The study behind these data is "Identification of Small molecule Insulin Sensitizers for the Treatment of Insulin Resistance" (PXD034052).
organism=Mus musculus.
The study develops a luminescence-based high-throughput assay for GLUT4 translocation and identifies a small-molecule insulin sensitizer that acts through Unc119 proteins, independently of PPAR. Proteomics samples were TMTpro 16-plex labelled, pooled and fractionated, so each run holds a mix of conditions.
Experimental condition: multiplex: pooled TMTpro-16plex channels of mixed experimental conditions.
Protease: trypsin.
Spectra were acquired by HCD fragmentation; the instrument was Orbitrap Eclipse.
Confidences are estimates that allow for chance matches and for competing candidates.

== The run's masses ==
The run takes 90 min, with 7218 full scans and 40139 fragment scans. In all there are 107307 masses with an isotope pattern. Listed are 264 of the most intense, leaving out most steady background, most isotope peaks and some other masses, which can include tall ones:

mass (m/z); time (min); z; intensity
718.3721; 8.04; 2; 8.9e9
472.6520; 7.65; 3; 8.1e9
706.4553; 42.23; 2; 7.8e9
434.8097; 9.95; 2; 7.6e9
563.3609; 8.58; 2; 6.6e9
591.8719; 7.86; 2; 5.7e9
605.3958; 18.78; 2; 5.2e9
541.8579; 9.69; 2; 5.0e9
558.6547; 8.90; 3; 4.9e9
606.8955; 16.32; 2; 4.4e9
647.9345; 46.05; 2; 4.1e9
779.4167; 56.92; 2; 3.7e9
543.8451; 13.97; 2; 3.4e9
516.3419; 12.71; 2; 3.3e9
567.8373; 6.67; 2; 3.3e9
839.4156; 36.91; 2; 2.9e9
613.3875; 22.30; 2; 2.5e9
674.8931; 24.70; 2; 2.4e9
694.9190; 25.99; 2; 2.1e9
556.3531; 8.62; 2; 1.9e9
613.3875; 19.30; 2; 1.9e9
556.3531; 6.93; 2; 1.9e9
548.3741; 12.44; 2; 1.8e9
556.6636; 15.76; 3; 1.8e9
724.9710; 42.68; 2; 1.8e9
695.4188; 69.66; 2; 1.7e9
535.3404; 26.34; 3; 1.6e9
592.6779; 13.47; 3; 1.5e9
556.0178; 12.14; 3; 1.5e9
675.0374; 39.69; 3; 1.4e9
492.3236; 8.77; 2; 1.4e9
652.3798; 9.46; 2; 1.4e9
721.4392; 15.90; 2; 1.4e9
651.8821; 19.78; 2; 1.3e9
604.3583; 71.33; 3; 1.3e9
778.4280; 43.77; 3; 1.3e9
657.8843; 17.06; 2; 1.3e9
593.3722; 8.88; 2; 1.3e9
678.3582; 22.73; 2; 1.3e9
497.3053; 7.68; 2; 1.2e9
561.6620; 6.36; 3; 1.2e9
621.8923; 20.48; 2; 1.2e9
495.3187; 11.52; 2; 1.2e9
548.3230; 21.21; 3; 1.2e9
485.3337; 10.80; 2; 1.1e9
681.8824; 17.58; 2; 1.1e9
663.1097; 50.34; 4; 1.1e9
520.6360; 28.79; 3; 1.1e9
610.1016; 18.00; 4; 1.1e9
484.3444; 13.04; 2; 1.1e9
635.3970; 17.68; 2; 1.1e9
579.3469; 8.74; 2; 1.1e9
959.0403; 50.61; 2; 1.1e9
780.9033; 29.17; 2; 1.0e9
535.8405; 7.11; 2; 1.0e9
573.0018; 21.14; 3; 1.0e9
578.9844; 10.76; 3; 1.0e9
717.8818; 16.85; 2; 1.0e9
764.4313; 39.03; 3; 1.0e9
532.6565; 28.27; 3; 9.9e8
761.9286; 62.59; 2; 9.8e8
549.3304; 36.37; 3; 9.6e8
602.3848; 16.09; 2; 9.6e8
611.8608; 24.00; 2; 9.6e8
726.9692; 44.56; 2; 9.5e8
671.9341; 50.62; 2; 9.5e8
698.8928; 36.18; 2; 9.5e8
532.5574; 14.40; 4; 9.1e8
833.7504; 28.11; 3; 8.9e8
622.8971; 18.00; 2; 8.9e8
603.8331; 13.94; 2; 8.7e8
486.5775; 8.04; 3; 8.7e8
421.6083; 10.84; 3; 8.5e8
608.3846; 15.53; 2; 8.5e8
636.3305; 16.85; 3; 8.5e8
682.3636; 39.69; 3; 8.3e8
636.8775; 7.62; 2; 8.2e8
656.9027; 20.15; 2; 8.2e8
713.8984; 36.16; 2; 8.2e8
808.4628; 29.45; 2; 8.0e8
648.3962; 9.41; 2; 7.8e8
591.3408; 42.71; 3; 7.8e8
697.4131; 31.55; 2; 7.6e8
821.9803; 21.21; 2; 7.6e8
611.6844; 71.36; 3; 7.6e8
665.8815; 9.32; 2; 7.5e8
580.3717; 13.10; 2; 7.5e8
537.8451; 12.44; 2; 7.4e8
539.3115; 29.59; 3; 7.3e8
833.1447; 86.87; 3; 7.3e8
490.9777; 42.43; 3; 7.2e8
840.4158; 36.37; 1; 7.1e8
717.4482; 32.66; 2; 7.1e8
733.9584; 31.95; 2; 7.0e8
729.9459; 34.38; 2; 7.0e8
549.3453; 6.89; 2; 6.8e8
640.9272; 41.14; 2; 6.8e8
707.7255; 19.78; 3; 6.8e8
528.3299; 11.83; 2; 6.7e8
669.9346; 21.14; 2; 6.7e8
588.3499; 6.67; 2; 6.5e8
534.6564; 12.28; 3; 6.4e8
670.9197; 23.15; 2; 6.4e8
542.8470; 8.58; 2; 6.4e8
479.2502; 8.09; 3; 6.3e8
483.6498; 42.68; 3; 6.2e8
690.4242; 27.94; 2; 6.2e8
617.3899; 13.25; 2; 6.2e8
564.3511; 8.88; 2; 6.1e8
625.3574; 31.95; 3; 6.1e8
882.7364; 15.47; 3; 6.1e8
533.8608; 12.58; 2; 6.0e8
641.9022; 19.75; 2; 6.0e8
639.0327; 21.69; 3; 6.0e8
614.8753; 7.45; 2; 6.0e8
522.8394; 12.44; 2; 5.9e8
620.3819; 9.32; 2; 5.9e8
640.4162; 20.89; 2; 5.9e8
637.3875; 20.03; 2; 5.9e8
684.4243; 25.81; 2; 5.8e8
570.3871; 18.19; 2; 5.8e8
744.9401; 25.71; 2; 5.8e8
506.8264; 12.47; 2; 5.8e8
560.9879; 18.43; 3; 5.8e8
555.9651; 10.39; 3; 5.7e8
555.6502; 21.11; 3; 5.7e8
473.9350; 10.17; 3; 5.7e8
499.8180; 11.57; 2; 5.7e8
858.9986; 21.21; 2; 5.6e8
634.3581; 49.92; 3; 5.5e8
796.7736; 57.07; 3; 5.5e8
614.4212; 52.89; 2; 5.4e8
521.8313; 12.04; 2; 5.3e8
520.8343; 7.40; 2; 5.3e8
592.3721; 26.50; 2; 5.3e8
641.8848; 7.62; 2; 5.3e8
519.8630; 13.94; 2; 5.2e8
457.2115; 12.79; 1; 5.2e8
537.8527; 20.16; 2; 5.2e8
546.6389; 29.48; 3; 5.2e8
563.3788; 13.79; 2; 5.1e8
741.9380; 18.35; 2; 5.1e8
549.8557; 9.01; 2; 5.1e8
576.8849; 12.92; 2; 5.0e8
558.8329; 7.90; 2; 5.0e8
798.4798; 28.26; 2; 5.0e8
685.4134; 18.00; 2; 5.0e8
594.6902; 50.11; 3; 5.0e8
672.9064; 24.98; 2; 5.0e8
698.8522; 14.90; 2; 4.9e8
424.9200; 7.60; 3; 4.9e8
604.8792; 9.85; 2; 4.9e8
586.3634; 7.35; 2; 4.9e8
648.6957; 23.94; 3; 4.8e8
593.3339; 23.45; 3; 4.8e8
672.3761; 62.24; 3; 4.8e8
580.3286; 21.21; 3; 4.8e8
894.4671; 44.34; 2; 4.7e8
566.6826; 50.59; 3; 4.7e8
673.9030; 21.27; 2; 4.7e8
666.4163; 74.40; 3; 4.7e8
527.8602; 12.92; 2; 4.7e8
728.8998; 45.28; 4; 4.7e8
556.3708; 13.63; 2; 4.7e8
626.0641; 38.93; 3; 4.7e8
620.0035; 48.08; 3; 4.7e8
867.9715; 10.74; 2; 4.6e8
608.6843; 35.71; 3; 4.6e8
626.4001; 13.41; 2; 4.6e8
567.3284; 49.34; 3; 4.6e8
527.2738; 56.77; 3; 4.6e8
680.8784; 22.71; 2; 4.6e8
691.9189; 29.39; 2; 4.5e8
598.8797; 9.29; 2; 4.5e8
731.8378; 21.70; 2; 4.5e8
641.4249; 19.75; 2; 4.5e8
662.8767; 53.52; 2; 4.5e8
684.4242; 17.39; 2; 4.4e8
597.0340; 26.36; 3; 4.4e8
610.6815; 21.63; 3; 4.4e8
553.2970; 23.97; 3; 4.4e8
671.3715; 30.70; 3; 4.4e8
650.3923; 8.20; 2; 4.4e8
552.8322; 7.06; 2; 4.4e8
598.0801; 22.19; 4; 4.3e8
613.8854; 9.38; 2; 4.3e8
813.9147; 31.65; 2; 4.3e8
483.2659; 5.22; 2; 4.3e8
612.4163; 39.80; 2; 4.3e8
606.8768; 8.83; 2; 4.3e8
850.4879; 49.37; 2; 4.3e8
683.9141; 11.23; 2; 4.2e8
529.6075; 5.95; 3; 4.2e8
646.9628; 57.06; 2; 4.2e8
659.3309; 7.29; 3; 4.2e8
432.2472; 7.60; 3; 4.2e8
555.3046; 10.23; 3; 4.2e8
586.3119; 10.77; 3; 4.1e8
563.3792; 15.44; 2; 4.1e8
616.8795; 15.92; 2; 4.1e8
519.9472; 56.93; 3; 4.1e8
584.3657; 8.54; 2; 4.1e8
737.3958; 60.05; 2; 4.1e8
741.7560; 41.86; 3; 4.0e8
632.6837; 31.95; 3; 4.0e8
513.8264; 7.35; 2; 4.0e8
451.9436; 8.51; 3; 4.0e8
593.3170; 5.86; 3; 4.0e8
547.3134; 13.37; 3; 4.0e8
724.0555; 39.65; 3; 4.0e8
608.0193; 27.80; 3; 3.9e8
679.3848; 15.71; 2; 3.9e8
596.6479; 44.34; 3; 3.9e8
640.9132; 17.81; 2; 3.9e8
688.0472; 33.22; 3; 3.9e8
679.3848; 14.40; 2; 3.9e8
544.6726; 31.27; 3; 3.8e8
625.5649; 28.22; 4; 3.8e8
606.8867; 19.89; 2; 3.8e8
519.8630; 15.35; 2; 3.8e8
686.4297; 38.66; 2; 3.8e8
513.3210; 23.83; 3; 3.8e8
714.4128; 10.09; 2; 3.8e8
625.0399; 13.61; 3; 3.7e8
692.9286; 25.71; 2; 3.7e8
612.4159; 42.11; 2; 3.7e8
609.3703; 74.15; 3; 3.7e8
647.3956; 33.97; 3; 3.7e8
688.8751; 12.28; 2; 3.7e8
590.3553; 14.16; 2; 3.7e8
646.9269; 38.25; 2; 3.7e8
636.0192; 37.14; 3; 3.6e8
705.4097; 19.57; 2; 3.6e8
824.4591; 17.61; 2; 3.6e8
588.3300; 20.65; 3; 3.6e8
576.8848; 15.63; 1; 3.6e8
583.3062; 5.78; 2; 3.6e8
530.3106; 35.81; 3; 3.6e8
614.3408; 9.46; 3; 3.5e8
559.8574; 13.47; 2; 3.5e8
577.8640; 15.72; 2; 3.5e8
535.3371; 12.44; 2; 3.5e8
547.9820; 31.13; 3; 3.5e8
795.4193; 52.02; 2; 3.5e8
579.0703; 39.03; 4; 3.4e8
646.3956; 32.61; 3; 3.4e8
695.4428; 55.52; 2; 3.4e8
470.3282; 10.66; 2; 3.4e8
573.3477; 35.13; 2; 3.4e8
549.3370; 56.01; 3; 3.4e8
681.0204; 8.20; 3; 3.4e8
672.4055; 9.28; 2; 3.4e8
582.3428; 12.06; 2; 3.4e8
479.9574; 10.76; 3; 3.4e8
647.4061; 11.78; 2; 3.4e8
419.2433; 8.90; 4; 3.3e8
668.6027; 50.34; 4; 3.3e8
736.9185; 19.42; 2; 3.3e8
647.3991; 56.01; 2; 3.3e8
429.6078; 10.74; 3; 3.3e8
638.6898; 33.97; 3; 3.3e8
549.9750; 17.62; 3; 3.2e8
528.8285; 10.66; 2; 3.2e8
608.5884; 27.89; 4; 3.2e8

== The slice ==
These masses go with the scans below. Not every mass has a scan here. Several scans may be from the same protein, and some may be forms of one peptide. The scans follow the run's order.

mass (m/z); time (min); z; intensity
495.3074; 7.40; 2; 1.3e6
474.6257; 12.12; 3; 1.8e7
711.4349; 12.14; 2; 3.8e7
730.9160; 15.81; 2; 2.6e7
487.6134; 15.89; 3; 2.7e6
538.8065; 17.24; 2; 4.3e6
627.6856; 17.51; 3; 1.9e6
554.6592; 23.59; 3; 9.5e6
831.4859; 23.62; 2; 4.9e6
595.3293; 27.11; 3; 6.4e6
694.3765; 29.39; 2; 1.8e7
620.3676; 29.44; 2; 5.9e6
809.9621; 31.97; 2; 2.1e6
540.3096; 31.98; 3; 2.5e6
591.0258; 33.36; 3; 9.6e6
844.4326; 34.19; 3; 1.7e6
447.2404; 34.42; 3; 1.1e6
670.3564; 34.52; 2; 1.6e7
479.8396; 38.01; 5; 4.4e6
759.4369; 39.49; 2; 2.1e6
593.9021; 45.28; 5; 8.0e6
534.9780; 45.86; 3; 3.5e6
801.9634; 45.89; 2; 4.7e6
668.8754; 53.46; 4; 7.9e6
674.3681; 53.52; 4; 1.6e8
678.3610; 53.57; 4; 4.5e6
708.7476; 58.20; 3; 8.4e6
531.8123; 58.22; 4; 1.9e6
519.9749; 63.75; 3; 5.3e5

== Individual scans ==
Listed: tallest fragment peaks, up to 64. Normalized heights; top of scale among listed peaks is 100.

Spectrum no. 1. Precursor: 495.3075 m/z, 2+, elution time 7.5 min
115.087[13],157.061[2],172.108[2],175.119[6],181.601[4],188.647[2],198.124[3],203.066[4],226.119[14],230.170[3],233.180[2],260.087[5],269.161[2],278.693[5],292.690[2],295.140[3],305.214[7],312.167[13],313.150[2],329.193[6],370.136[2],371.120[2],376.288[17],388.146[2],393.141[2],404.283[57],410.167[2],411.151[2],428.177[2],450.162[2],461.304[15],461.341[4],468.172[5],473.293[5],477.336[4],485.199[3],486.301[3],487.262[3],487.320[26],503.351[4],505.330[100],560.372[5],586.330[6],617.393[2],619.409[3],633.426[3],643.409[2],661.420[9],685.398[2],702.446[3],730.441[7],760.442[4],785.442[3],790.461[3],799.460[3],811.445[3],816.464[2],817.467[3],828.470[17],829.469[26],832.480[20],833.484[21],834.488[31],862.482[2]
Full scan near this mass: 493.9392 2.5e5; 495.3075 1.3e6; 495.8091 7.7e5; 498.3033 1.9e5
Fragment assignments:
175.119  y1 +R
329.193  y3 +PG
487.262  y5 +GT
586.330  y6 +V
404.283  b1 +(+304.21)-V
503.351  b2 +V
560.372  b3 +G
661.420  b4 +T
312.167  y3-NH3
643.409  b4-H2O
376.288  a1
633.426  a4
486.301  precursor-H2O^2
313.150  int. GTPG
305.214  cleaved tag
Proposed peptide: (+304.21)-VVGTPGR
P(correct): 95%

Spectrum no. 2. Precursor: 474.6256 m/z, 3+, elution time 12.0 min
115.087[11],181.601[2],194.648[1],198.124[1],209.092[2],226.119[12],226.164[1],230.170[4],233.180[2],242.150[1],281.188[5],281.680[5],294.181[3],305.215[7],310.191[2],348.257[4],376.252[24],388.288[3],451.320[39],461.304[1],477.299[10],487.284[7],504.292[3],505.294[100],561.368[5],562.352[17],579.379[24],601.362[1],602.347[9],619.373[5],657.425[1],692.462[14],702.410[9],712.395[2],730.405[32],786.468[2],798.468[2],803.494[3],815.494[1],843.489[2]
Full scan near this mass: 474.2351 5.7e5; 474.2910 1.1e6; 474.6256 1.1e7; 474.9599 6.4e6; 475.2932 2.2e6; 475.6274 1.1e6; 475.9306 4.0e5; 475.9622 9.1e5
Fragment assignments:
451.320  y1 +K(+304.21)
226.164  y1^2
579.379  y2 +Q
692.462  y3 +L
376.252  b1 +(+304.21)-A
505.294  b2 +E
602.347  b3 +P
730.405  b4 +Q
843.489  b5 +L
561.368  y2-H2O
562.352  y2-NH3
281.680  y2-NH3^2
803.494  y4-NH3
487.284  b2-H2O
712.395  b4-H2O
348.257  a1
477.299  a2
702.410  a4
815.494  a5
198.124  int. PQ-CO
226.119  int. PQ
242.150  int. QL
305.215  cleaved tag
Proposed peptide: (+304.21)-AEPQLQK(+304.21)
P(correct): 99%

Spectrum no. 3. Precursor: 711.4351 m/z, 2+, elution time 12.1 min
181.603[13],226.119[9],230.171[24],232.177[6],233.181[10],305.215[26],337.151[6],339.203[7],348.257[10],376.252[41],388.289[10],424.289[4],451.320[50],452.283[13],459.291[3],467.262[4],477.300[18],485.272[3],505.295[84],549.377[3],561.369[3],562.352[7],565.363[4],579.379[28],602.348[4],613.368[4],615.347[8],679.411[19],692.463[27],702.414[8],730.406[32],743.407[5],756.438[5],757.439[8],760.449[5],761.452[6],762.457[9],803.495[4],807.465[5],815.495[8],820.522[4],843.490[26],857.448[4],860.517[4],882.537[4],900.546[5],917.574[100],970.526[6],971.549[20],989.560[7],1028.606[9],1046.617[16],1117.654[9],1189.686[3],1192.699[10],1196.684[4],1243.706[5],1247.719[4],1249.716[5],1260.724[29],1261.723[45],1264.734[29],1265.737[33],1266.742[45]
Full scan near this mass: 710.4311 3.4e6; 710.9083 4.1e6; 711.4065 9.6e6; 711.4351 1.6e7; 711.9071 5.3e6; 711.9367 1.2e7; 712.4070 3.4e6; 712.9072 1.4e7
The same neutral mass as scan 2, at another charge and at about the same time. Shared peaks include scan 2's b1, b2, b3, b4, b5, y1, y2 and y3.
Fragment assignments:
451.320  y1 +K(+304.21)
579.379  y2 +Q
692.463  y3 +L
820.522  y4 +Q
917.574  y5 +P
459.291  y5^2
1046.617  y6 +E
376.252  b1 +(+304.21)-A
505.295  b2 +E
602.348  b3 +P
730.406  b4 +Q
843.490  b5 +L
971.549  b6 +Q
561.369  y2-H2O
562.352  y2-NH3
803.495  y4-NH3
900.546  y5-NH3
1028.606  y6-H2O
348.257  a1
477.300  a2
702.414  a4
815.495  a5
226.119  int. PQ
339.203  int. PQL
467.262  int. PQLQ
305.215  cleaved tag
Proposed peptide: (+304.21)-AEPQLQK(+304.21)
P(correct): 98%

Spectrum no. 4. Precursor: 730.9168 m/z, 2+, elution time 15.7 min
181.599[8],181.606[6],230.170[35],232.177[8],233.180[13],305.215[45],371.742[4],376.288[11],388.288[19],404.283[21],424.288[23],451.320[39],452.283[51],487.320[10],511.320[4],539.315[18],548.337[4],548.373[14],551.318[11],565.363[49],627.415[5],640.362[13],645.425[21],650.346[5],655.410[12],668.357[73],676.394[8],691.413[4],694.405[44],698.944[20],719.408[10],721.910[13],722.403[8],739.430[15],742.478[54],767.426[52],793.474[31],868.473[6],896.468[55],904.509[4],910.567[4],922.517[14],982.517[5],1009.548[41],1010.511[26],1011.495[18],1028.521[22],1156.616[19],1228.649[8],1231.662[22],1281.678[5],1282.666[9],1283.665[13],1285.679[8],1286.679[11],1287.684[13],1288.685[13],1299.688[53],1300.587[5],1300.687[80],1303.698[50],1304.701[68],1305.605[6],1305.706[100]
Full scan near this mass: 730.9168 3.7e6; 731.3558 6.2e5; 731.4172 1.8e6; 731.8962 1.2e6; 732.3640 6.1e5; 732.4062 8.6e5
Fragment assignments:
451.320  y1 +K(+304.21)
565.363  y2 +N
694.405  y3 +E
793.474  y4 +V
922.517  y5 +E
1009.548  y6 +S
452.283  b1 +(+304.21)-F
539.315  b2 +S
668.357  b3 +E
767.426  b4 +V
896.468  b5 +E
1010.511  b6 +N
548.337  y2-NH3
676.394  y3-H2O
904.509  y5-H2O
650.346  b3-H2O
424.288  a1
511.320  a2
640.362  a3
739.430  a4
868.473  a5
982.517  a6
721.910  precursor-H2O^2
722.403  precursor-NH3^2
305.215  cleaved tag
Proposed peptide: (+304.21)-FSEVENK(+304.21)
P(correct): 99%

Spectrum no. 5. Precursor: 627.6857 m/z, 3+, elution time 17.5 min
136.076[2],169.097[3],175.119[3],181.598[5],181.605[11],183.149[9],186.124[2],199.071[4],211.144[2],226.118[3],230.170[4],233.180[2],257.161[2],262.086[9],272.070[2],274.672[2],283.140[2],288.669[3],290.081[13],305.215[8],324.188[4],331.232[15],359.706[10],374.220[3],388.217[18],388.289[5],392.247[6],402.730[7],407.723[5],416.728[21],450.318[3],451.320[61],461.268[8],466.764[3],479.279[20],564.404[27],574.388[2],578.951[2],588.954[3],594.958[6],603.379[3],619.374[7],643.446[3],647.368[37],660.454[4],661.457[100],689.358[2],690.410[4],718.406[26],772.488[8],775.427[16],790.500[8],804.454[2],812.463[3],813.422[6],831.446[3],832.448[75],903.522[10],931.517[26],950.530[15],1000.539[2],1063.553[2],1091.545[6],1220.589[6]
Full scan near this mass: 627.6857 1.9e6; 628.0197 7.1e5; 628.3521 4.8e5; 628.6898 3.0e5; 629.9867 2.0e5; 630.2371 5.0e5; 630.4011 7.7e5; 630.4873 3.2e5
Fragment assignments:
451.320  y1 +K(+304.21)
564.404  y2 +L
661.457  y3 +P
331.232  y3^2
790.500  y4 +E
950.530  y5 +C(+57.02)
392.247  b1 +(+304.21)-S
479.279  b2 +S
647.368  b4 +PA
718.406  b5 +A
775.427  b6 +G
832.448  b7 +G
931.517  b8 +V
1091.545  b9 +C(+57.02)
1220.589  b10 +E
643.446  y3-H2O
772.488  y4-H2O
466.764  y5-H2O^2
461.268  b2-H2O
619.374  a4
690.410  a5
804.454  a7
903.522  a8
1063.553  a9
169.097  int. PA
183.149  int. PL-CO
211.144  int. PL
262.086  int. C(+57.02)E-CO
272.070  int. C(+57.02)E-H2O
290.081  int. C(+57.02)E
305.215  cleaved tag
Proposed peptide: (+304.21)-SSPAAGGVC(+57.02)EPLK(+304.21)
P(correct): 99%

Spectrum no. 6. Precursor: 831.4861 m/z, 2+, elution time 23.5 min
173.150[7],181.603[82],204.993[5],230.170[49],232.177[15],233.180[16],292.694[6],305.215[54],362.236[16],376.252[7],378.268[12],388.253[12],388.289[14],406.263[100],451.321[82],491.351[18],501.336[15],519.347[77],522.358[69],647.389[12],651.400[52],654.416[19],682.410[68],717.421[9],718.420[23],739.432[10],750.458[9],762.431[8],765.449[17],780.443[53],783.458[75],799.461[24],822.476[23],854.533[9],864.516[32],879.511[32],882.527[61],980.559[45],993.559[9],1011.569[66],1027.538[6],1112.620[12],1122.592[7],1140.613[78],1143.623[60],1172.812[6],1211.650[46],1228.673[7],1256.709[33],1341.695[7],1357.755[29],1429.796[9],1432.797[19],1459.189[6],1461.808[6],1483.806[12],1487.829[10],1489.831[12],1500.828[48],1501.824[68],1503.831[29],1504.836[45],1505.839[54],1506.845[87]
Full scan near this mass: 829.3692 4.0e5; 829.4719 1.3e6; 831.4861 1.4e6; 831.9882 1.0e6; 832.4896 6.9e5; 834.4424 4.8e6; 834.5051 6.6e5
Fragment assignments:
451.321  y1 +K(+304.21)
522.358  y2 +A
651.400  y3 +E
780.443  y4 +E
879.511  y5 +V
980.559  y6 +T
1143.623  y7 +Y
1256.709  y8 +I
406.263  b1 +(+304.21)-T
519.347  b2 +I
682.410  b3 +Y
783.458  b4 +T
882.527  b5 +V
1011.569  b6 +E
1140.613  b7 +E
1211.650  b8 +A
762.431  y4-H2O
501.336  b2-H2O
765.449  b4-H2O
864.516  b5-H2O
993.559  b6-H2O
1122.592  b7-H2O
378.268  a1
491.351  a2
654.416  a3
854.533  a5
1112.620  a7
822.476  precursor-H2O^2
305.215  cleaved tag
Proposed peptide: (+304.21)-TIYTVEEAK(+304.21)
P(correct): 99%

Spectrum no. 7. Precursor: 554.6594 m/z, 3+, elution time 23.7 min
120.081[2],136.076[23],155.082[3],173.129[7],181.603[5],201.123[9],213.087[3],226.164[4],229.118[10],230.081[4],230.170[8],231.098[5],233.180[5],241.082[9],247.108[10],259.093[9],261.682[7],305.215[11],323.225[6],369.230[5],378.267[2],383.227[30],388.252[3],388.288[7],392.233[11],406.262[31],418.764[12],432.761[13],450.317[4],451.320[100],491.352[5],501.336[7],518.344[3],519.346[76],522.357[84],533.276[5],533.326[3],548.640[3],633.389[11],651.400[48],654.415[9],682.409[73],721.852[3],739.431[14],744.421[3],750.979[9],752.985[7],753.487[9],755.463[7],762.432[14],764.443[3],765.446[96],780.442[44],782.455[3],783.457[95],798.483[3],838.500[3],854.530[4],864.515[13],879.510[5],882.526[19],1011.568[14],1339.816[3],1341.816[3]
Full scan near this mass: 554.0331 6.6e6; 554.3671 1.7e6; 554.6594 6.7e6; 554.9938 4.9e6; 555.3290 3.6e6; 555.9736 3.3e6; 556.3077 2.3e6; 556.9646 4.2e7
The same neutral mass as scan 6, at another charge and at about the same time. The peaks in common include scan 6's b4, b5, b6, y1, y2, y3, y4 and y5.
Fragment assignments:
451.320  y1 +K(+304.21)
226.164  y1^2
522.357  y2 +A
261.682  y2^2
651.400  y3 +E
780.442  y4 +E
879.510  y5 +V
406.262  b1 +(+304.21)-T
519.346  b2 +I
682.409  b3 +Y
783.457  b4 +T
882.526  b5 +V
1011.568  b6 +E
633.389  y3-H2O
762.432  y4-H2O
501.336  b2-H2O
765.446  b4-H2O
864.515  b5-H2O
378.267  a1
491.352  a2
654.415  a3
755.463  a4
854.530  a5
173.129  int. TV-CO
201.123  int. TV
229.118  int. VE
231.098  int. EE-CO
241.082  int. EE-H2O
259.093  int. EE
136.076  immonium Y
305.215  cleaved tag
Proposed peptide: (+304.21)-TIYTVEEAK(+304.21)
P(correct): 99%

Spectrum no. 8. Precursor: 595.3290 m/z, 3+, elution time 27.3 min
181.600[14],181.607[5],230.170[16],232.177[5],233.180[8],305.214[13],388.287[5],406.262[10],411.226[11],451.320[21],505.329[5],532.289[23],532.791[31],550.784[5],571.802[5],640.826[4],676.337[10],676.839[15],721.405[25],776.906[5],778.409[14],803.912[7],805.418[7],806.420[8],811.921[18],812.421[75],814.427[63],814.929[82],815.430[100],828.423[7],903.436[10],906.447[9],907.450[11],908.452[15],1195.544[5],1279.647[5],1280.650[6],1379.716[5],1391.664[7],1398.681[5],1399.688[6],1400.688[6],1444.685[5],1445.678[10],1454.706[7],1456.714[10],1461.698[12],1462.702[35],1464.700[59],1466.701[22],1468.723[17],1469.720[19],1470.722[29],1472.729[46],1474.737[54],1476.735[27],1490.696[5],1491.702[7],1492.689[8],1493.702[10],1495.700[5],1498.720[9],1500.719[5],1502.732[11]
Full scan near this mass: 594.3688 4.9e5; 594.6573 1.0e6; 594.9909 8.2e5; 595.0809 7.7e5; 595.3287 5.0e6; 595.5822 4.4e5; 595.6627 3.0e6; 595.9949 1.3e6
Fragment assignments: no ion series assigned
Proposed peptide: unassigned

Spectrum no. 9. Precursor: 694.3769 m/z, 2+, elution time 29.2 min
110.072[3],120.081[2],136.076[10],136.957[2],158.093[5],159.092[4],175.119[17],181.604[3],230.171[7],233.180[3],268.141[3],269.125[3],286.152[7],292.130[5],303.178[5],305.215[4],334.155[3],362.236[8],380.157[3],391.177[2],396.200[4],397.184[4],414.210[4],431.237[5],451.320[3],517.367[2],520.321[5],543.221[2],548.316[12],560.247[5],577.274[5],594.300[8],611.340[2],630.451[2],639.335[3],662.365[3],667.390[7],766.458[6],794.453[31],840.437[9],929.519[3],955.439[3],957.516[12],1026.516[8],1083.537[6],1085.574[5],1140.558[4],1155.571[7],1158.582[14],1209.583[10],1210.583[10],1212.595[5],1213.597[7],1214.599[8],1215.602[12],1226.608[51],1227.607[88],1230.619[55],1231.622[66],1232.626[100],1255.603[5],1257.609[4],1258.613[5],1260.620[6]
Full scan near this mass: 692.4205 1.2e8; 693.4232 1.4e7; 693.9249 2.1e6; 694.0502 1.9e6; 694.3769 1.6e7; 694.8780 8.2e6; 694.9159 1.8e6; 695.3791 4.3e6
Fragment assignments:
175.119  y1 +R
303.178  y2 +Q
431.237  y3 +Q
594.300  y4 +Y
840.437  y6 +FV
1026.516  y7 +W
362.236  b1 +(+304.21)-G
548.316  b2 +W
794.453  b4 +FV
957.516  b5 +Y
1085.574  b6 +Q
158.093  y1-NH3
286.152  y2-NH3
414.210  y3-NH3
577.274  y4-NH3
520.321  a2
667.390  a3
766.458  a4
929.519  a5
120.081  immonium F
136.076  immonium Y
159.092  immonium W
305.215  cleaved tag
Proposed peptide: (+304.21)-GWFVYQQR
P(correct): 99%

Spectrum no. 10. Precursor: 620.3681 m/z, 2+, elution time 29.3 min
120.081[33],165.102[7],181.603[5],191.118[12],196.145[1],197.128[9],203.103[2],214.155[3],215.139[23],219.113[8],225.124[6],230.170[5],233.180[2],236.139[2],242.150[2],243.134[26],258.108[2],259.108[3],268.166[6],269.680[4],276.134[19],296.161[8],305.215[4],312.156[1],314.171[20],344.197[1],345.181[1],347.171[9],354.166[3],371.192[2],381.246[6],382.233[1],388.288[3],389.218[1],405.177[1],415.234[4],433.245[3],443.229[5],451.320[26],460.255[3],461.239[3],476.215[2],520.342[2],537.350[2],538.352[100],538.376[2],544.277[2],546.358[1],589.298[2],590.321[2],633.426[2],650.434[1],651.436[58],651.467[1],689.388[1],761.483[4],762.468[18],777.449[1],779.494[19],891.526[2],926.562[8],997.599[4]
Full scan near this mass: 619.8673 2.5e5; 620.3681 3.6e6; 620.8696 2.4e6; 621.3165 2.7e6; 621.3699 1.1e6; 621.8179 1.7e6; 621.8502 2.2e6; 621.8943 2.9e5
Fragment assignments:
451.320  y1 +K(+304.21)
538.352  y2 +S
651.436  y3 +I
779.494  y4 +Q
926.562  y5 +F
997.599  y6 +A
243.134  b2 +EL
314.171  b3 +A
461.239  b4 +F
589.298  b5 +Q
520.342  y2-H2O
633.426  y3-H2O
761.483  y4-H2O
762.468  y4-NH3
381.246  y4-H2O^2
225.124  b2-H2O
296.161  b3-H2O
443.229  b4-H2O
215.139  a2
433.245  a4
191.118  int. AF-CO
214.155  int. QI-CO
219.113  int. AF
242.150  int. QI
276.134  int. FQ
347.171  int. AFQ
389.218  int. FQI
460.255  int. LAFQ
120.081  immonium F
305.215  cleaved tag
Proposed peptide: ELAFQISK(+304.21)
P(correct): 98%

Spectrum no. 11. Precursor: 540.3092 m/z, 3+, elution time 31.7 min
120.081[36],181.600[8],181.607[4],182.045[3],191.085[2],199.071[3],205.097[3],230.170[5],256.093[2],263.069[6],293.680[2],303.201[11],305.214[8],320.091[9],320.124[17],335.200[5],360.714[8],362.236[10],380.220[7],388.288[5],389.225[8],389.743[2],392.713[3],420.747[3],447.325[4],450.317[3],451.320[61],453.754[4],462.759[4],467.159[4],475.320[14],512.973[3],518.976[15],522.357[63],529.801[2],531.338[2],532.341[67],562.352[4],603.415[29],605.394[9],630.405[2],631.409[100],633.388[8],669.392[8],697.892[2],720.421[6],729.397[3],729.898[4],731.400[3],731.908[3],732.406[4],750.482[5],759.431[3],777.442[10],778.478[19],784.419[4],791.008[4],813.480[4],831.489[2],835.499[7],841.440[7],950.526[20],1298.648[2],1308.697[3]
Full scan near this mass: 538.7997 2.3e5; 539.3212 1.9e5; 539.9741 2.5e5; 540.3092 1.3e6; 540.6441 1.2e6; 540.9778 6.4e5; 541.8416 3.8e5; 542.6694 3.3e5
Fragment assignments:
451.320  y1 +K(+304.21)
522.357  y2 +A
669.392  y3 +M(+15.99)
335.200  y3^2
784.419  y4 +D
392.713  y4^2
841.440  y5 +G
362.236  b1 +(+304.21)-G
475.320  b2 +I
532.341  b3 +G
631.409  b4 +V
778.478  b5 +F
835.499  b6 +G
950.526  b7 +D
605.394  y3-CH4SO
303.201  y3-CH4SO^2
720.421  y4-CH4SO
360.714  y4-CH4SO^2
777.442  y5-CH4SO
447.325  a2
603.415  a4
750.482  a5
518.976  precursor-CH4SO^3
205.097  int. FG
263.069  int. DM(+15.99)
320.091  int. GDM(+15.99)
320.124  int. FGD
467.159  int. FGDM(+15.99)
120.081  immonium F
305.214  cleaved tag
Proposed peptide: (+304.21)-GIGVFGDM(+15.99)AK(+304.21)
P(correct): 99%

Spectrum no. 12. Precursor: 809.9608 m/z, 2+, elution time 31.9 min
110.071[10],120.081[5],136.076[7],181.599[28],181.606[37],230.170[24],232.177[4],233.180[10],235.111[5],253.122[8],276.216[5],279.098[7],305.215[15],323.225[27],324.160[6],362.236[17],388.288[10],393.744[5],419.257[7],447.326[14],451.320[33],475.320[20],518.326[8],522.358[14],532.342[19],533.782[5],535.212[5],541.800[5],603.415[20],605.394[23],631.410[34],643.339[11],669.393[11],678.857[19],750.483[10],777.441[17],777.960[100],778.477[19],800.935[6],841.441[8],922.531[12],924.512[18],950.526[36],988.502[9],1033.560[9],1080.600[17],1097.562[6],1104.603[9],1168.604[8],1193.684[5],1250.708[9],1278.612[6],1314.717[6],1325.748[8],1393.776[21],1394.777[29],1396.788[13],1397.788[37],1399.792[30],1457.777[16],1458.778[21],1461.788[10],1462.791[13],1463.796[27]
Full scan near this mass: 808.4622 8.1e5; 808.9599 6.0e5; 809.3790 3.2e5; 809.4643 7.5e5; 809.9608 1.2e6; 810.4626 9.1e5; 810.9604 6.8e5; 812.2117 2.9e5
Same neutral mass as scan 11, in a different charge state and at about the same time. The peaks in common include scan 11's b3, b4, b5, b7, y1, y2, y3 and y5.
Fragment assignments:
451.320  y1 +K(+304.21)
522.358  y2 +A
669.393  y3 +M(+15.99)
841.441  y5 +GD
988.502  y6 +F
362.236  b1 +(+304.21)-G
475.320  b2 +I
532.342  b3 +G
631.410  b4 +V
778.477  b5 +F
950.526  b7 +GD
1097.562  b8 +M(+15.99)
1168.604  b9 +A
605.394  y3-CH4SO
777.441  y5-CH4SO
924.512  y6-CH4SO
1080.600  y8-CH4SO
1193.684  y9-CH4SO
1033.560  b8-CH4SO
1104.603  b9-CH4SO
447.326  a2
603.415  a4
750.483  a5
922.531  a7
777.960  precursor-CH4SO^2
120.081  immonium F
305.215  cleaved tag
Proposed peptide: (+304.21)-GIGVFGDM(+15.99)AK(+304.21)
P(correct): 99%

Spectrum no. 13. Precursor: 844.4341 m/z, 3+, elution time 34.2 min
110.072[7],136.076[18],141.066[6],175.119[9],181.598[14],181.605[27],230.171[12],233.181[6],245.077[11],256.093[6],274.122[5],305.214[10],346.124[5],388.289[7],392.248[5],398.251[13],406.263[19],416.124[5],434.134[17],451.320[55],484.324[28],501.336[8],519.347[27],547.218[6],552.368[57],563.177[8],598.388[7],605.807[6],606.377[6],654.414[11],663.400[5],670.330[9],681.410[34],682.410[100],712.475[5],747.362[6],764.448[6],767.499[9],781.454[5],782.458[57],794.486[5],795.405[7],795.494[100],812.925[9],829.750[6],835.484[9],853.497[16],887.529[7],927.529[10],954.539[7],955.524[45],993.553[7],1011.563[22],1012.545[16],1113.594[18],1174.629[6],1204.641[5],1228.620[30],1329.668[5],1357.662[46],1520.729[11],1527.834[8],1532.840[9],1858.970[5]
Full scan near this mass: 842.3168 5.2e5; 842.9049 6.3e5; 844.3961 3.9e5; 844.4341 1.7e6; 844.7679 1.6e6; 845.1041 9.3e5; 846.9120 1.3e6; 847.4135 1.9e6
Fragment assignments:
451.320  y1 +K(+304.21)
552.368  y2 +T
681.410  y3 +E
782.458  y4 +T
853.497  y5 +A
954.539  y6 +T
1011.563  y7 +G
1174.629  y8 +Y
406.263  b1 +(+304.21)-T
519.347  b2 +L
682.410  b3 +Y
795.494  b4 +L
955.524  b5 +C(+57.02)
1012.545  b6 +G
1113.594  b7 +T
1228.620  b8 +D
1357.662  b9 +E
1520.729  b10 +Y
663.400  y3-H2O
764.448  y4-H2O
835.484  y5-H2O
993.553  y7-H2O
501.336  b2-H2O
654.414  a3
767.499  a4
927.529  a5
1329.668  a9
245.077  int. DE
274.122  int. LC(+57.02)
346.124  int. TDE
434.134  int. C(+57.02)GTD
136.076  immonium Y
305.214  cleaved tag
Proposed peptide: (+304.21)-TLYLC(+57.02)GTDEYGTATETK(+304.21)
P(correct): 99%

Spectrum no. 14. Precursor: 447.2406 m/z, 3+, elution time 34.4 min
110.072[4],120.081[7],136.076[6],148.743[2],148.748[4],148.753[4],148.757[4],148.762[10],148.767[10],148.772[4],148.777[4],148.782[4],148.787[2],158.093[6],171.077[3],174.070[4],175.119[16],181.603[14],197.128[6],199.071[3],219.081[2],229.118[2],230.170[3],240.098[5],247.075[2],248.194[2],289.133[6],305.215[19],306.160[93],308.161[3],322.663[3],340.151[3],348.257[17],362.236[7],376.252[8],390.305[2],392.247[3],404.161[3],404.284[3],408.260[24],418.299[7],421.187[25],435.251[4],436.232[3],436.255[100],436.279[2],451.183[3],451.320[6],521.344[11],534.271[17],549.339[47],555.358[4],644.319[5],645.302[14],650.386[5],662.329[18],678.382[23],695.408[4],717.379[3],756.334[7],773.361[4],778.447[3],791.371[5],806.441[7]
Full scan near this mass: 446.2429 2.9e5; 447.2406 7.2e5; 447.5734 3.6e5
Fragment assignments:
175.119  y1 +R
306.160  y2 +M
421.187  y3 +D
534.271  y4 +L
662.329  y5 +Q
791.371  y6 +E
436.255  b1 +(+304.21)-M
549.339  b2 +L
678.382  b3 +E
806.441  b4 +Q
158.093  y1-NH3
289.133  y2-NH3
404.161  y3-NH3
644.319  y5-H2O
645.302  y5-NH3
322.663  y5-H2O^2
773.361  y6-H2O
408.260  a1
521.344  a2
650.386  a3
778.447  a4
219.081  int. DM-CO
229.118  int. LD
247.075  int. DM
305.215  cleaved tag
Proposed peptide: (+304.21)-MLEQLDMR
P(correct): 99%

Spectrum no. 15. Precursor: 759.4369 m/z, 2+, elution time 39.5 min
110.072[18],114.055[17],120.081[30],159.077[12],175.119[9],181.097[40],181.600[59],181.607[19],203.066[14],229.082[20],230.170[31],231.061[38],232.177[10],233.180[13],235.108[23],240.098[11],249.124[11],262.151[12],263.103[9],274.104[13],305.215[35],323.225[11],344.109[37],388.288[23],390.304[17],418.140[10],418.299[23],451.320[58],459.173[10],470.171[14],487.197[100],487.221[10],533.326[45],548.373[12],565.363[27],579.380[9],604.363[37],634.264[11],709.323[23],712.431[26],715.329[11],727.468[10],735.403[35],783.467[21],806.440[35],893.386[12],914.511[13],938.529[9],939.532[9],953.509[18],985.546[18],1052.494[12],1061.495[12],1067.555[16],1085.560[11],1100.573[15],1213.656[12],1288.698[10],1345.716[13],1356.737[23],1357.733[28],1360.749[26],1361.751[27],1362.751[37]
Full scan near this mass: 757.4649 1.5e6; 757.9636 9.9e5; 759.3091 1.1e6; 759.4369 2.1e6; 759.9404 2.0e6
Fragment assignments:
451.320  y1 +K(+304.21)
565.363  y2 +N
712.431  y3 +F
783.467  y4 +A
914.511  y5 +M
985.546  y6 +A
1100.573  y7 +D
418.299  b1 +(+304.21)-L
533.326  b2 +D
604.363  b3 +A
735.403  b4 +M
806.440  b5 +A
953.509  b6 +F
1067.555  b7 +N
390.304  a1
120.081  immonium F
305.215  cleaved tag
Proposed peptide: (+304.21)-LDAMAFNK(+304.21)
P(correct): 99%

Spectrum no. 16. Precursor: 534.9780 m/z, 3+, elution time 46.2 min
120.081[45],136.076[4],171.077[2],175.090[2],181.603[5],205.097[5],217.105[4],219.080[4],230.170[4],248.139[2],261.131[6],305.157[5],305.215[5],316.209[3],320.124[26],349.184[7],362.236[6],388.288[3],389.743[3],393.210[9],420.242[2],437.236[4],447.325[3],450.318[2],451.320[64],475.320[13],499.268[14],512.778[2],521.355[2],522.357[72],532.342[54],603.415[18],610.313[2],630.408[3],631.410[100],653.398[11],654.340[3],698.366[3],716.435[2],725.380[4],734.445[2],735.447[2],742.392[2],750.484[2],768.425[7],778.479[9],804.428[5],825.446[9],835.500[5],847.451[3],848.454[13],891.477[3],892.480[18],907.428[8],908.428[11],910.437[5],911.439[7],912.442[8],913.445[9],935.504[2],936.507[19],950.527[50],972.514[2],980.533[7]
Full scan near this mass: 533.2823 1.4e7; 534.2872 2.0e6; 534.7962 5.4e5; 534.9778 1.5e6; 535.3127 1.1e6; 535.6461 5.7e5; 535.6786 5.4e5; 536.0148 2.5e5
Relative to scan 11, this peptide measures about 15.99 Da lighter. Recurring here: scan 11's b2, b3, b4, b5, b6, b7, y1 and y2. Moved by the same mass: that scan's y3 to 653.398, y4 to 768.425, y5 to 825.446.
Fragment assignments:
451.320  y1 +K(+304.21)
522.357  y2 +A
653.398  y3 +M
768.425  y4 +D
825.446  y5 +G
972.514  y6 +F
362.236  b1 +(+304.21)-G
475.320  b2 +I
532.342  b3 +G
631.410  b4 +V
778.479  b5 +F
835.500  b6 +G
950.527  b7 +D
447.325  a2
603.415  a4
750.484  a5
205.097  int. FG
320.124  int. FGD
120.081  immonium F
305.215  cleaved tag
Proposed peptide: (+304.21)-GIGVFGDMAK(+304.21)
P(correct): 99%

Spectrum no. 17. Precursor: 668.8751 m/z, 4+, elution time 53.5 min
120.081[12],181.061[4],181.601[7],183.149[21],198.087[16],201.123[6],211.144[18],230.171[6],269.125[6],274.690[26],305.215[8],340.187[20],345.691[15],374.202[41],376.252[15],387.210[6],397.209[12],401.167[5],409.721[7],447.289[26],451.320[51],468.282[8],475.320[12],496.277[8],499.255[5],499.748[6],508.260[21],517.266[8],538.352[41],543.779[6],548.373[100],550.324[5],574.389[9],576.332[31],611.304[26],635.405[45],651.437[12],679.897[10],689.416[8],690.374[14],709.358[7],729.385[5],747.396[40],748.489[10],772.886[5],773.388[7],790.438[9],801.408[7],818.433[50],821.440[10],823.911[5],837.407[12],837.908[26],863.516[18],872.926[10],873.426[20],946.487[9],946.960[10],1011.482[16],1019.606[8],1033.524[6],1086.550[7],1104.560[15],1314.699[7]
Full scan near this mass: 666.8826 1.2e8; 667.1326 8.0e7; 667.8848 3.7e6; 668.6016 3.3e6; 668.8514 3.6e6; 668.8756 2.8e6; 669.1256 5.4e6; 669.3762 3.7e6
Fragment assignments:
451.320  y1 +K(+304.21)
548.373  y2 +P
274.690  y2^2
635.405  y3 +S
748.489  y4 +I
863.516  y5 +D
1019.606  y7 +GV
679.897  y10^2 +PLE
376.252  b1 +(+304.21)-A
447.289  b2 +A
576.332  b3 +E
690.374  b4 +N
747.396  b5 +G
818.433  b6 +A
946.487  b7 +Q
1033.524  b8 +S
1104.560  b9 +A
1314.699  b11 +PL
729.385  b5-H2O
801.408  b6-NH3
1086.550  b9-H2O
790.438  a6
183.149  int. PL-CO
201.123  int. IS
211.144  int. PL
340.187  int. PLE
397.209  int. PLEG
401.167  int. EGVD
496.277  int. PLEGV
550.324  int. PLPLE
611.304  int. PLEGVD
305.215  cleaved tag
Proposed peptide: (+304.21)-AAENGAQSAPLPLEGVDISPK(+304.21)
P(correct): 99%

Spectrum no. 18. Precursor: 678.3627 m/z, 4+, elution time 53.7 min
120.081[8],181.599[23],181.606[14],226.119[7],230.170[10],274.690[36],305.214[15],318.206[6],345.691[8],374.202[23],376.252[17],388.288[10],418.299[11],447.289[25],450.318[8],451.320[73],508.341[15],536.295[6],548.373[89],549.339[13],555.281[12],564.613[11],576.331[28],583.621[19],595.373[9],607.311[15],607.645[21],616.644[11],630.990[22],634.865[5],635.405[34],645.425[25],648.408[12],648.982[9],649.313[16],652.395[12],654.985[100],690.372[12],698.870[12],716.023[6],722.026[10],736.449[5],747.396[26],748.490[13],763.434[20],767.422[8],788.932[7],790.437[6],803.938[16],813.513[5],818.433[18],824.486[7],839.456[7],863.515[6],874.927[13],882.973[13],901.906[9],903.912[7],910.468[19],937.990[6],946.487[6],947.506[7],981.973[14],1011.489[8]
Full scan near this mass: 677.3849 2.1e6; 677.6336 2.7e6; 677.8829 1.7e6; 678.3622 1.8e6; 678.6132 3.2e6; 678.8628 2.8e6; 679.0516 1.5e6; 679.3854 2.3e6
Relative to scan 17, the neutral mass is about 37.95 Da heavier. Shared peaks include scan 17's b6, b7, y1, y2, y2^2, y3, y4 and y5. Moved by the same mass, divided by the ion's charge: scan 17's y10^2 to 698.870.
Fragment assignments:
451.320  y1 +K(+304.21)
548.373  y2 +P
274.690  y2^2
635.405  y3 +S
318.206  y3^2
748.490  y4 +I
863.515  y5 +D
698.870  y10^2
803.938  y12^2 +PL
839.456  y13^2 +A
882.973  y14^2 +S
376.252  b1 +(+304.21)-A
447.289  b2 +A
576.331  b3 +E
690.372  b4 +N
747.396  b5 +G
818.433  b6 +A
946.487  b7 +Q
937.990  y15-H2O^2
790.437  a6
305.214  cleaved tag
Proposed peptide: (+304.21)-AAENGAQSAPLPLEGVDISPK(+304.21) plus a calcium ion in place of two protons (+37.947 Da), site not determined
P(correct): 90%

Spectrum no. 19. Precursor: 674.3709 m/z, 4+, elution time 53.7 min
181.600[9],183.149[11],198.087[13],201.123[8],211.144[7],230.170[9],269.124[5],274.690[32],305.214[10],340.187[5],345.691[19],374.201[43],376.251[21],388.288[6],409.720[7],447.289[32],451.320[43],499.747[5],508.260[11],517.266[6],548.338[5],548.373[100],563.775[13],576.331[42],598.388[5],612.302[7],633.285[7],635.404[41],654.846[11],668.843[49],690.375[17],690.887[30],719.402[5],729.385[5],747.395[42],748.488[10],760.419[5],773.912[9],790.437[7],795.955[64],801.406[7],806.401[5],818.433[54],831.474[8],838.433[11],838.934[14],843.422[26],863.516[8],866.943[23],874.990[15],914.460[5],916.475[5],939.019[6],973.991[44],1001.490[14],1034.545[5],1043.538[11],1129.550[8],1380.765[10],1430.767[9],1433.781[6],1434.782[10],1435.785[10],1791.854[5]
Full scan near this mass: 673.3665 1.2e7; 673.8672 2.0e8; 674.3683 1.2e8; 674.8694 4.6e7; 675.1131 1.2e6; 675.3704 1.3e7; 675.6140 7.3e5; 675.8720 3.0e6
Relative to scan 17, the neutral mass is about 21.98 Da heavier. Recurring here: scan 17's b5, b6, y1, y2, y2^2, y3, y4 and y5. Moved by the same mass, divided by the ion's charge: scan 17's y10^2 to 690.887.
Fragment assignments:
451.320  y1 +K(+304.21)
548.373  y2 +P
274.690  y2^2
635.404  y3 +S
748.488  y4 +I
863.516  y5 +D
1380.765  y10
690.887  y10^2
795.955  y12^2 +PL
831.474  y13^2 +A
874.990  y14^2 +S
939.019  y15^2 +Q
376.251  b1 +(+304.21)-A
447.289  b2 +A
576.331  b3 +E
690.375  b4 +N
747.395  b5 +G
818.433  b6 +A
729.385  b5-H2O
801.406  b6-NH3
548.338  a3
719.402  a5
790.437  a6
183.149  int. PL-CO
201.123  int. IS
211.144  int. PL
633.285  int. PLE(+21.98)GVD
305.214  cleaved tag
Proposed peptide: (+304.21)-AAENGAQSAPLPLEGVDISPK(+304.21), carrying a sodium ion in place of a proton (+21.982 Da) at an undetermined site
P(correct): 90%

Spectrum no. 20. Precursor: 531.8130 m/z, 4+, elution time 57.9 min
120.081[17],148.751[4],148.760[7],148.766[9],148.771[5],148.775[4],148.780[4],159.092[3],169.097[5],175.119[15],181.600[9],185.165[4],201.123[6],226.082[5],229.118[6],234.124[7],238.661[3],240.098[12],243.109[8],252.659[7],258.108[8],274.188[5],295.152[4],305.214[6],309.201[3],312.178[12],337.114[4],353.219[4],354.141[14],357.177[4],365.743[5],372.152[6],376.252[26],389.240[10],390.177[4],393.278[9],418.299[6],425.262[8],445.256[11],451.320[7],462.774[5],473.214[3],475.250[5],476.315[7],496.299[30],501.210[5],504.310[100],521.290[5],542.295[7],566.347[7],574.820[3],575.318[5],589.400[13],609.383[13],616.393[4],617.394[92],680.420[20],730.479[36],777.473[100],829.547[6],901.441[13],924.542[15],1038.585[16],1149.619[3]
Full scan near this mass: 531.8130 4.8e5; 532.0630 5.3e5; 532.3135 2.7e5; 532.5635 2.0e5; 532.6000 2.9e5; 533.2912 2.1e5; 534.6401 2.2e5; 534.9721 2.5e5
Fragment assignments:
175.119  y1 +R
312.178  y2 +H
425.262  y3 +I
496.299  y4 +A
609.383  y5 +I
680.420  y6 +A
777.473  y7 +P
389.240  y7^2
924.542  y8 +F
462.774  y8^2
1038.585  y9 +N
376.252  b1 +(+304.21)-A
504.310  b2 +Q
617.394  b3 +L
730.479  b4 +L
829.547  b5 +V
295.152  y2-NH3
1149.619  y10-NH3
575.318  y10-NH3^2
476.315  a2
589.400  a3
169.097  int. PA
201.123  int. VE-CO
229.118  int. VE
240.098  int. EQ-H2O
243.109  int. QN
258.108  int. EQ
353.219  int. PAIA
354.141  int. EQN-H2O
357.177  int. VEQ
372.152  int. EQN
390.177  int. QNF
120.081  immonium F
305.214  cleaved tag
Proposed peptide: (+304.21)-AQLLVEQNFPAIAIHR
P(correct): 99%

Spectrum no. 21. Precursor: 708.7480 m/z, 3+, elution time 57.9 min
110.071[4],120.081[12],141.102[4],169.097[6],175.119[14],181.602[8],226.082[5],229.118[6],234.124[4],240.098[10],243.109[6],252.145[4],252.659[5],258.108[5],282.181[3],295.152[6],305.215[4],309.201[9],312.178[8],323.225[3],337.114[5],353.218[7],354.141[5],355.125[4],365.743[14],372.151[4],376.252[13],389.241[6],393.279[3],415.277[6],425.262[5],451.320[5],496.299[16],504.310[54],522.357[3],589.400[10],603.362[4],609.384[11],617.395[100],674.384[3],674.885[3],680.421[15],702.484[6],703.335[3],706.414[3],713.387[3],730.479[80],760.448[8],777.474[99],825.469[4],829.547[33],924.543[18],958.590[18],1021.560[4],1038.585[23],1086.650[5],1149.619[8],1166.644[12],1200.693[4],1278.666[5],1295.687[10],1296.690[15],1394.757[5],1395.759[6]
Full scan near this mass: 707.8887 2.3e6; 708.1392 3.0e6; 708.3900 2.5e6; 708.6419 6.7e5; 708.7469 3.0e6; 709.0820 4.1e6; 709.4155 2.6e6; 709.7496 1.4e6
The same neutral mass as scan 20, in a different charge state and at about the same time. Recurring here: scan 20's y3, y4, y5, y6, y7, y7^2, y8 and y9.
Fragment assignments:
175.119  y1 +R
312.178  y2 +H
425.262  y3 +I
496.299  y4 +A
609.384  y5 +I
680.421  y6 +A
777.474  y7 +P
389.241  y7^2
924.543  y8 +F
1038.585  y9 +N
1166.644  y10 +Q
1295.687  y11 +E
1394.757  y12 +V
376.252  b1 +(+304.21)-A
504.310  b2 +Q
617.395  b3 +L
730.479  b4 +L
829.547  b5 +V
958.590  b6 +E
1086.650  b7 +Q
1200.693  b8 +N
295.152  y2-NH3
760.448  y7-NH3
1021.560  y9-NH3
1149.619  y10-NH3
1278.666  y11-NH3
589.400  a3
702.484  a4
141.102  int. PA-CO
169.097  int. PA
229.118  int. VE
240.098  int. EQ-H2O
243.109  int. QN
258.108  int. EQ
282.181  int. PAI
353.218  int. PAIA
354.141  int. EQN-H2O
372.151  int. EQN
603.362  int. PAIAIH
110.071  immonium H
120.081  immonium F
305.215  cleaved tag
1296.690  y11 M+1
1395.759  y12 M+1
Proposed peptide: (+304.21)-AQLLVEQNFPAIAIHR
P(correct): 99%

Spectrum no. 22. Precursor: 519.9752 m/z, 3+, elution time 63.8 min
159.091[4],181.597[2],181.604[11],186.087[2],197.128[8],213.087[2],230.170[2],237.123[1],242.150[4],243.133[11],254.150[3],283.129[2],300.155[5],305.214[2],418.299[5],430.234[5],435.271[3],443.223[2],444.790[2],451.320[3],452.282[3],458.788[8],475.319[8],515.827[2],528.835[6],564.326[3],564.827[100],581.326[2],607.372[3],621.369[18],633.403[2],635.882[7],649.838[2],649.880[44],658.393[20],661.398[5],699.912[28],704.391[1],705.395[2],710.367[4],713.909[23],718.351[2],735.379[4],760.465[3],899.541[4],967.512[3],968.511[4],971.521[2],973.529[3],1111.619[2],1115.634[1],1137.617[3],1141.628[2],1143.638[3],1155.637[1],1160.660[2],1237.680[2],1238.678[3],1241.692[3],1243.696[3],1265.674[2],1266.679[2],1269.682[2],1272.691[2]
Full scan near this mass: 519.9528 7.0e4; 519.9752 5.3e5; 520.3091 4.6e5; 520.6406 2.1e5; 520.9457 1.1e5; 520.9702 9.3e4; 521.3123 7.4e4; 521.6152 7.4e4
Fragment assignments:
418.299  b1 +(+304.21)-L
475.319  b2 +G
661.398  b3 +W
760.465  b4 +V
458.788  b5^2 +R
564.827  b7^2 +PD
621.369  b8^2 +L
649.880  b9^2 +G
713.909  b10^2 +Q
242.150  y2-H2O
243.133  y2-NH3
300.155  y3-NH3
899.541  b5-NH3
1111.619  b7-NH3
705.395  b10-NH3^2
633.403  a3
186.087  int. GQ
213.087  int. PD
159.091  immonium W
305.214  cleaved tag
Proposed peptide: (+304.21)-LGWVRPDLGQL
P(correct): 99%

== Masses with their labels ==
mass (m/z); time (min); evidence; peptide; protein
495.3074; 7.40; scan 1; (+304.21)-VVGTPGR; Ddx39a (or a close relative)
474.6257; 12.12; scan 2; (+304.21)-AEPQLQK(+304.21); Hexb
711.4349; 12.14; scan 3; (+304.21)-AEPQLQK(+304.21); Hexb
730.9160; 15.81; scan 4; (+304.21)-FSEVENK(+304.21); Ide
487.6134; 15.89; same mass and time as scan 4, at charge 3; (+304.21)-FSEVENK(+304.21); Ide
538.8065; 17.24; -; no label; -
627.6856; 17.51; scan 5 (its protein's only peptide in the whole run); (+304.21)-SSPAAGGVC(+57.02)EPLK(+304.21); Trps1 (rests on one peptide)
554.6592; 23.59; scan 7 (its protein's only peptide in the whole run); (+304.21)-TIYTVEEAK(+304.21); Pyroxd1 (rests on one peptide)
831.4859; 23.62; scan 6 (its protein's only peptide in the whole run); (+304.21)-TIYTVEEAK(+304.21); Pyroxd1 (rests on one peptide)
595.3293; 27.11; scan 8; no label; -
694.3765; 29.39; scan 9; (+304.21)-GWFVYQQR; Ide
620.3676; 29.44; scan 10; ELAFQISK(+304.21); Ddx39a (or a close relative)
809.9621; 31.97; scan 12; (+304.21)-GIGVFGDM(+15.99)AK(+304.21); Mars1
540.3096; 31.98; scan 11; (+304.21)-GIGVFGDM(+15.99)AK(+304.21); Mars1
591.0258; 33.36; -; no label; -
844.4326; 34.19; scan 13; (+304.21)-TLYLC(+57.02)GTDEYGTATETK(+304.21); Mars1
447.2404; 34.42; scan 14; (+304.21)-MLEQLDMR; Ddx39a (or a close relative)
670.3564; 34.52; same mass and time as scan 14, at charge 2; (+304.21)-MLEQLDMR; Ddx39a (or a close relative)
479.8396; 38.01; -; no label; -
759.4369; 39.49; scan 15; (+304.21)-LDAMAFNK(+304.21); Hexb
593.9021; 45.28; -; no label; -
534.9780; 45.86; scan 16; (+304.21)-GIGVFGDMAK(+304.21); Mars1
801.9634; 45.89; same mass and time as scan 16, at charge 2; (+304.21)-GIGVFGDMAK(+304.21); Mars1
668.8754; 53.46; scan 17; (+304.21)-AAENGAQSAPLPLEGVDISPK(+304.21); Fkbp4
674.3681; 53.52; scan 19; (+304.21)-AAENGAQSAPLPLEGVDISPK(+304.21) + a sodium ion in place of a proton (+21.982 Da) (site open); Fkbp4
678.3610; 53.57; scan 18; (+304.21)-AAENGAQSAPLPLEGVDISPK(+304.21) and a calcium ion in place of two protons (+37.947 Da), position not fixed by the fragments; Fkbp4
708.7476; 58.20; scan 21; (+304.21)-AQLLVEQNFPAIAIHR; Ddx39a (or a close relative)
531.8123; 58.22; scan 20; (+304.21)-AQLLVEQNFPAIAIHR; Ddx39a (or a close relative)
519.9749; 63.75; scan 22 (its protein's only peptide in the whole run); (+304.21)-LGWVRPDLGQL; Ndufa8 (rests on one peptide)

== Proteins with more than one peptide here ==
- Scans 1, 10, 14, 20 and 21: 4 peptides of ATP-dependent RNA helicase DDX39A (Ddx39a, Q8VDW0). These scans cover residues 123-130, 168-174, 200-207 and 303-318 of its 427 residues. Each could also come from a close relative.
- Scans 2, 3 and 15: 2 peptides of Beta-hexosaminidase subunit beta (Hexb, P20060). These scans cover residues 99-105 and 202-209 of its 536 residues.
- Scans 4 and 9: 2 peptides of Insulin-degrading enzyme (Ide, Q9JHR7). These scans cover residues 275-281 and 775-782 of its 1019 residues.
- Scans 11, 12, 13 and 16: 2 peptides of Methionine--tRNA ligase, cytoplasmic (Mars1, Q68FL6). These scans cover residues 307-323 and 601-610 of its 902 residues.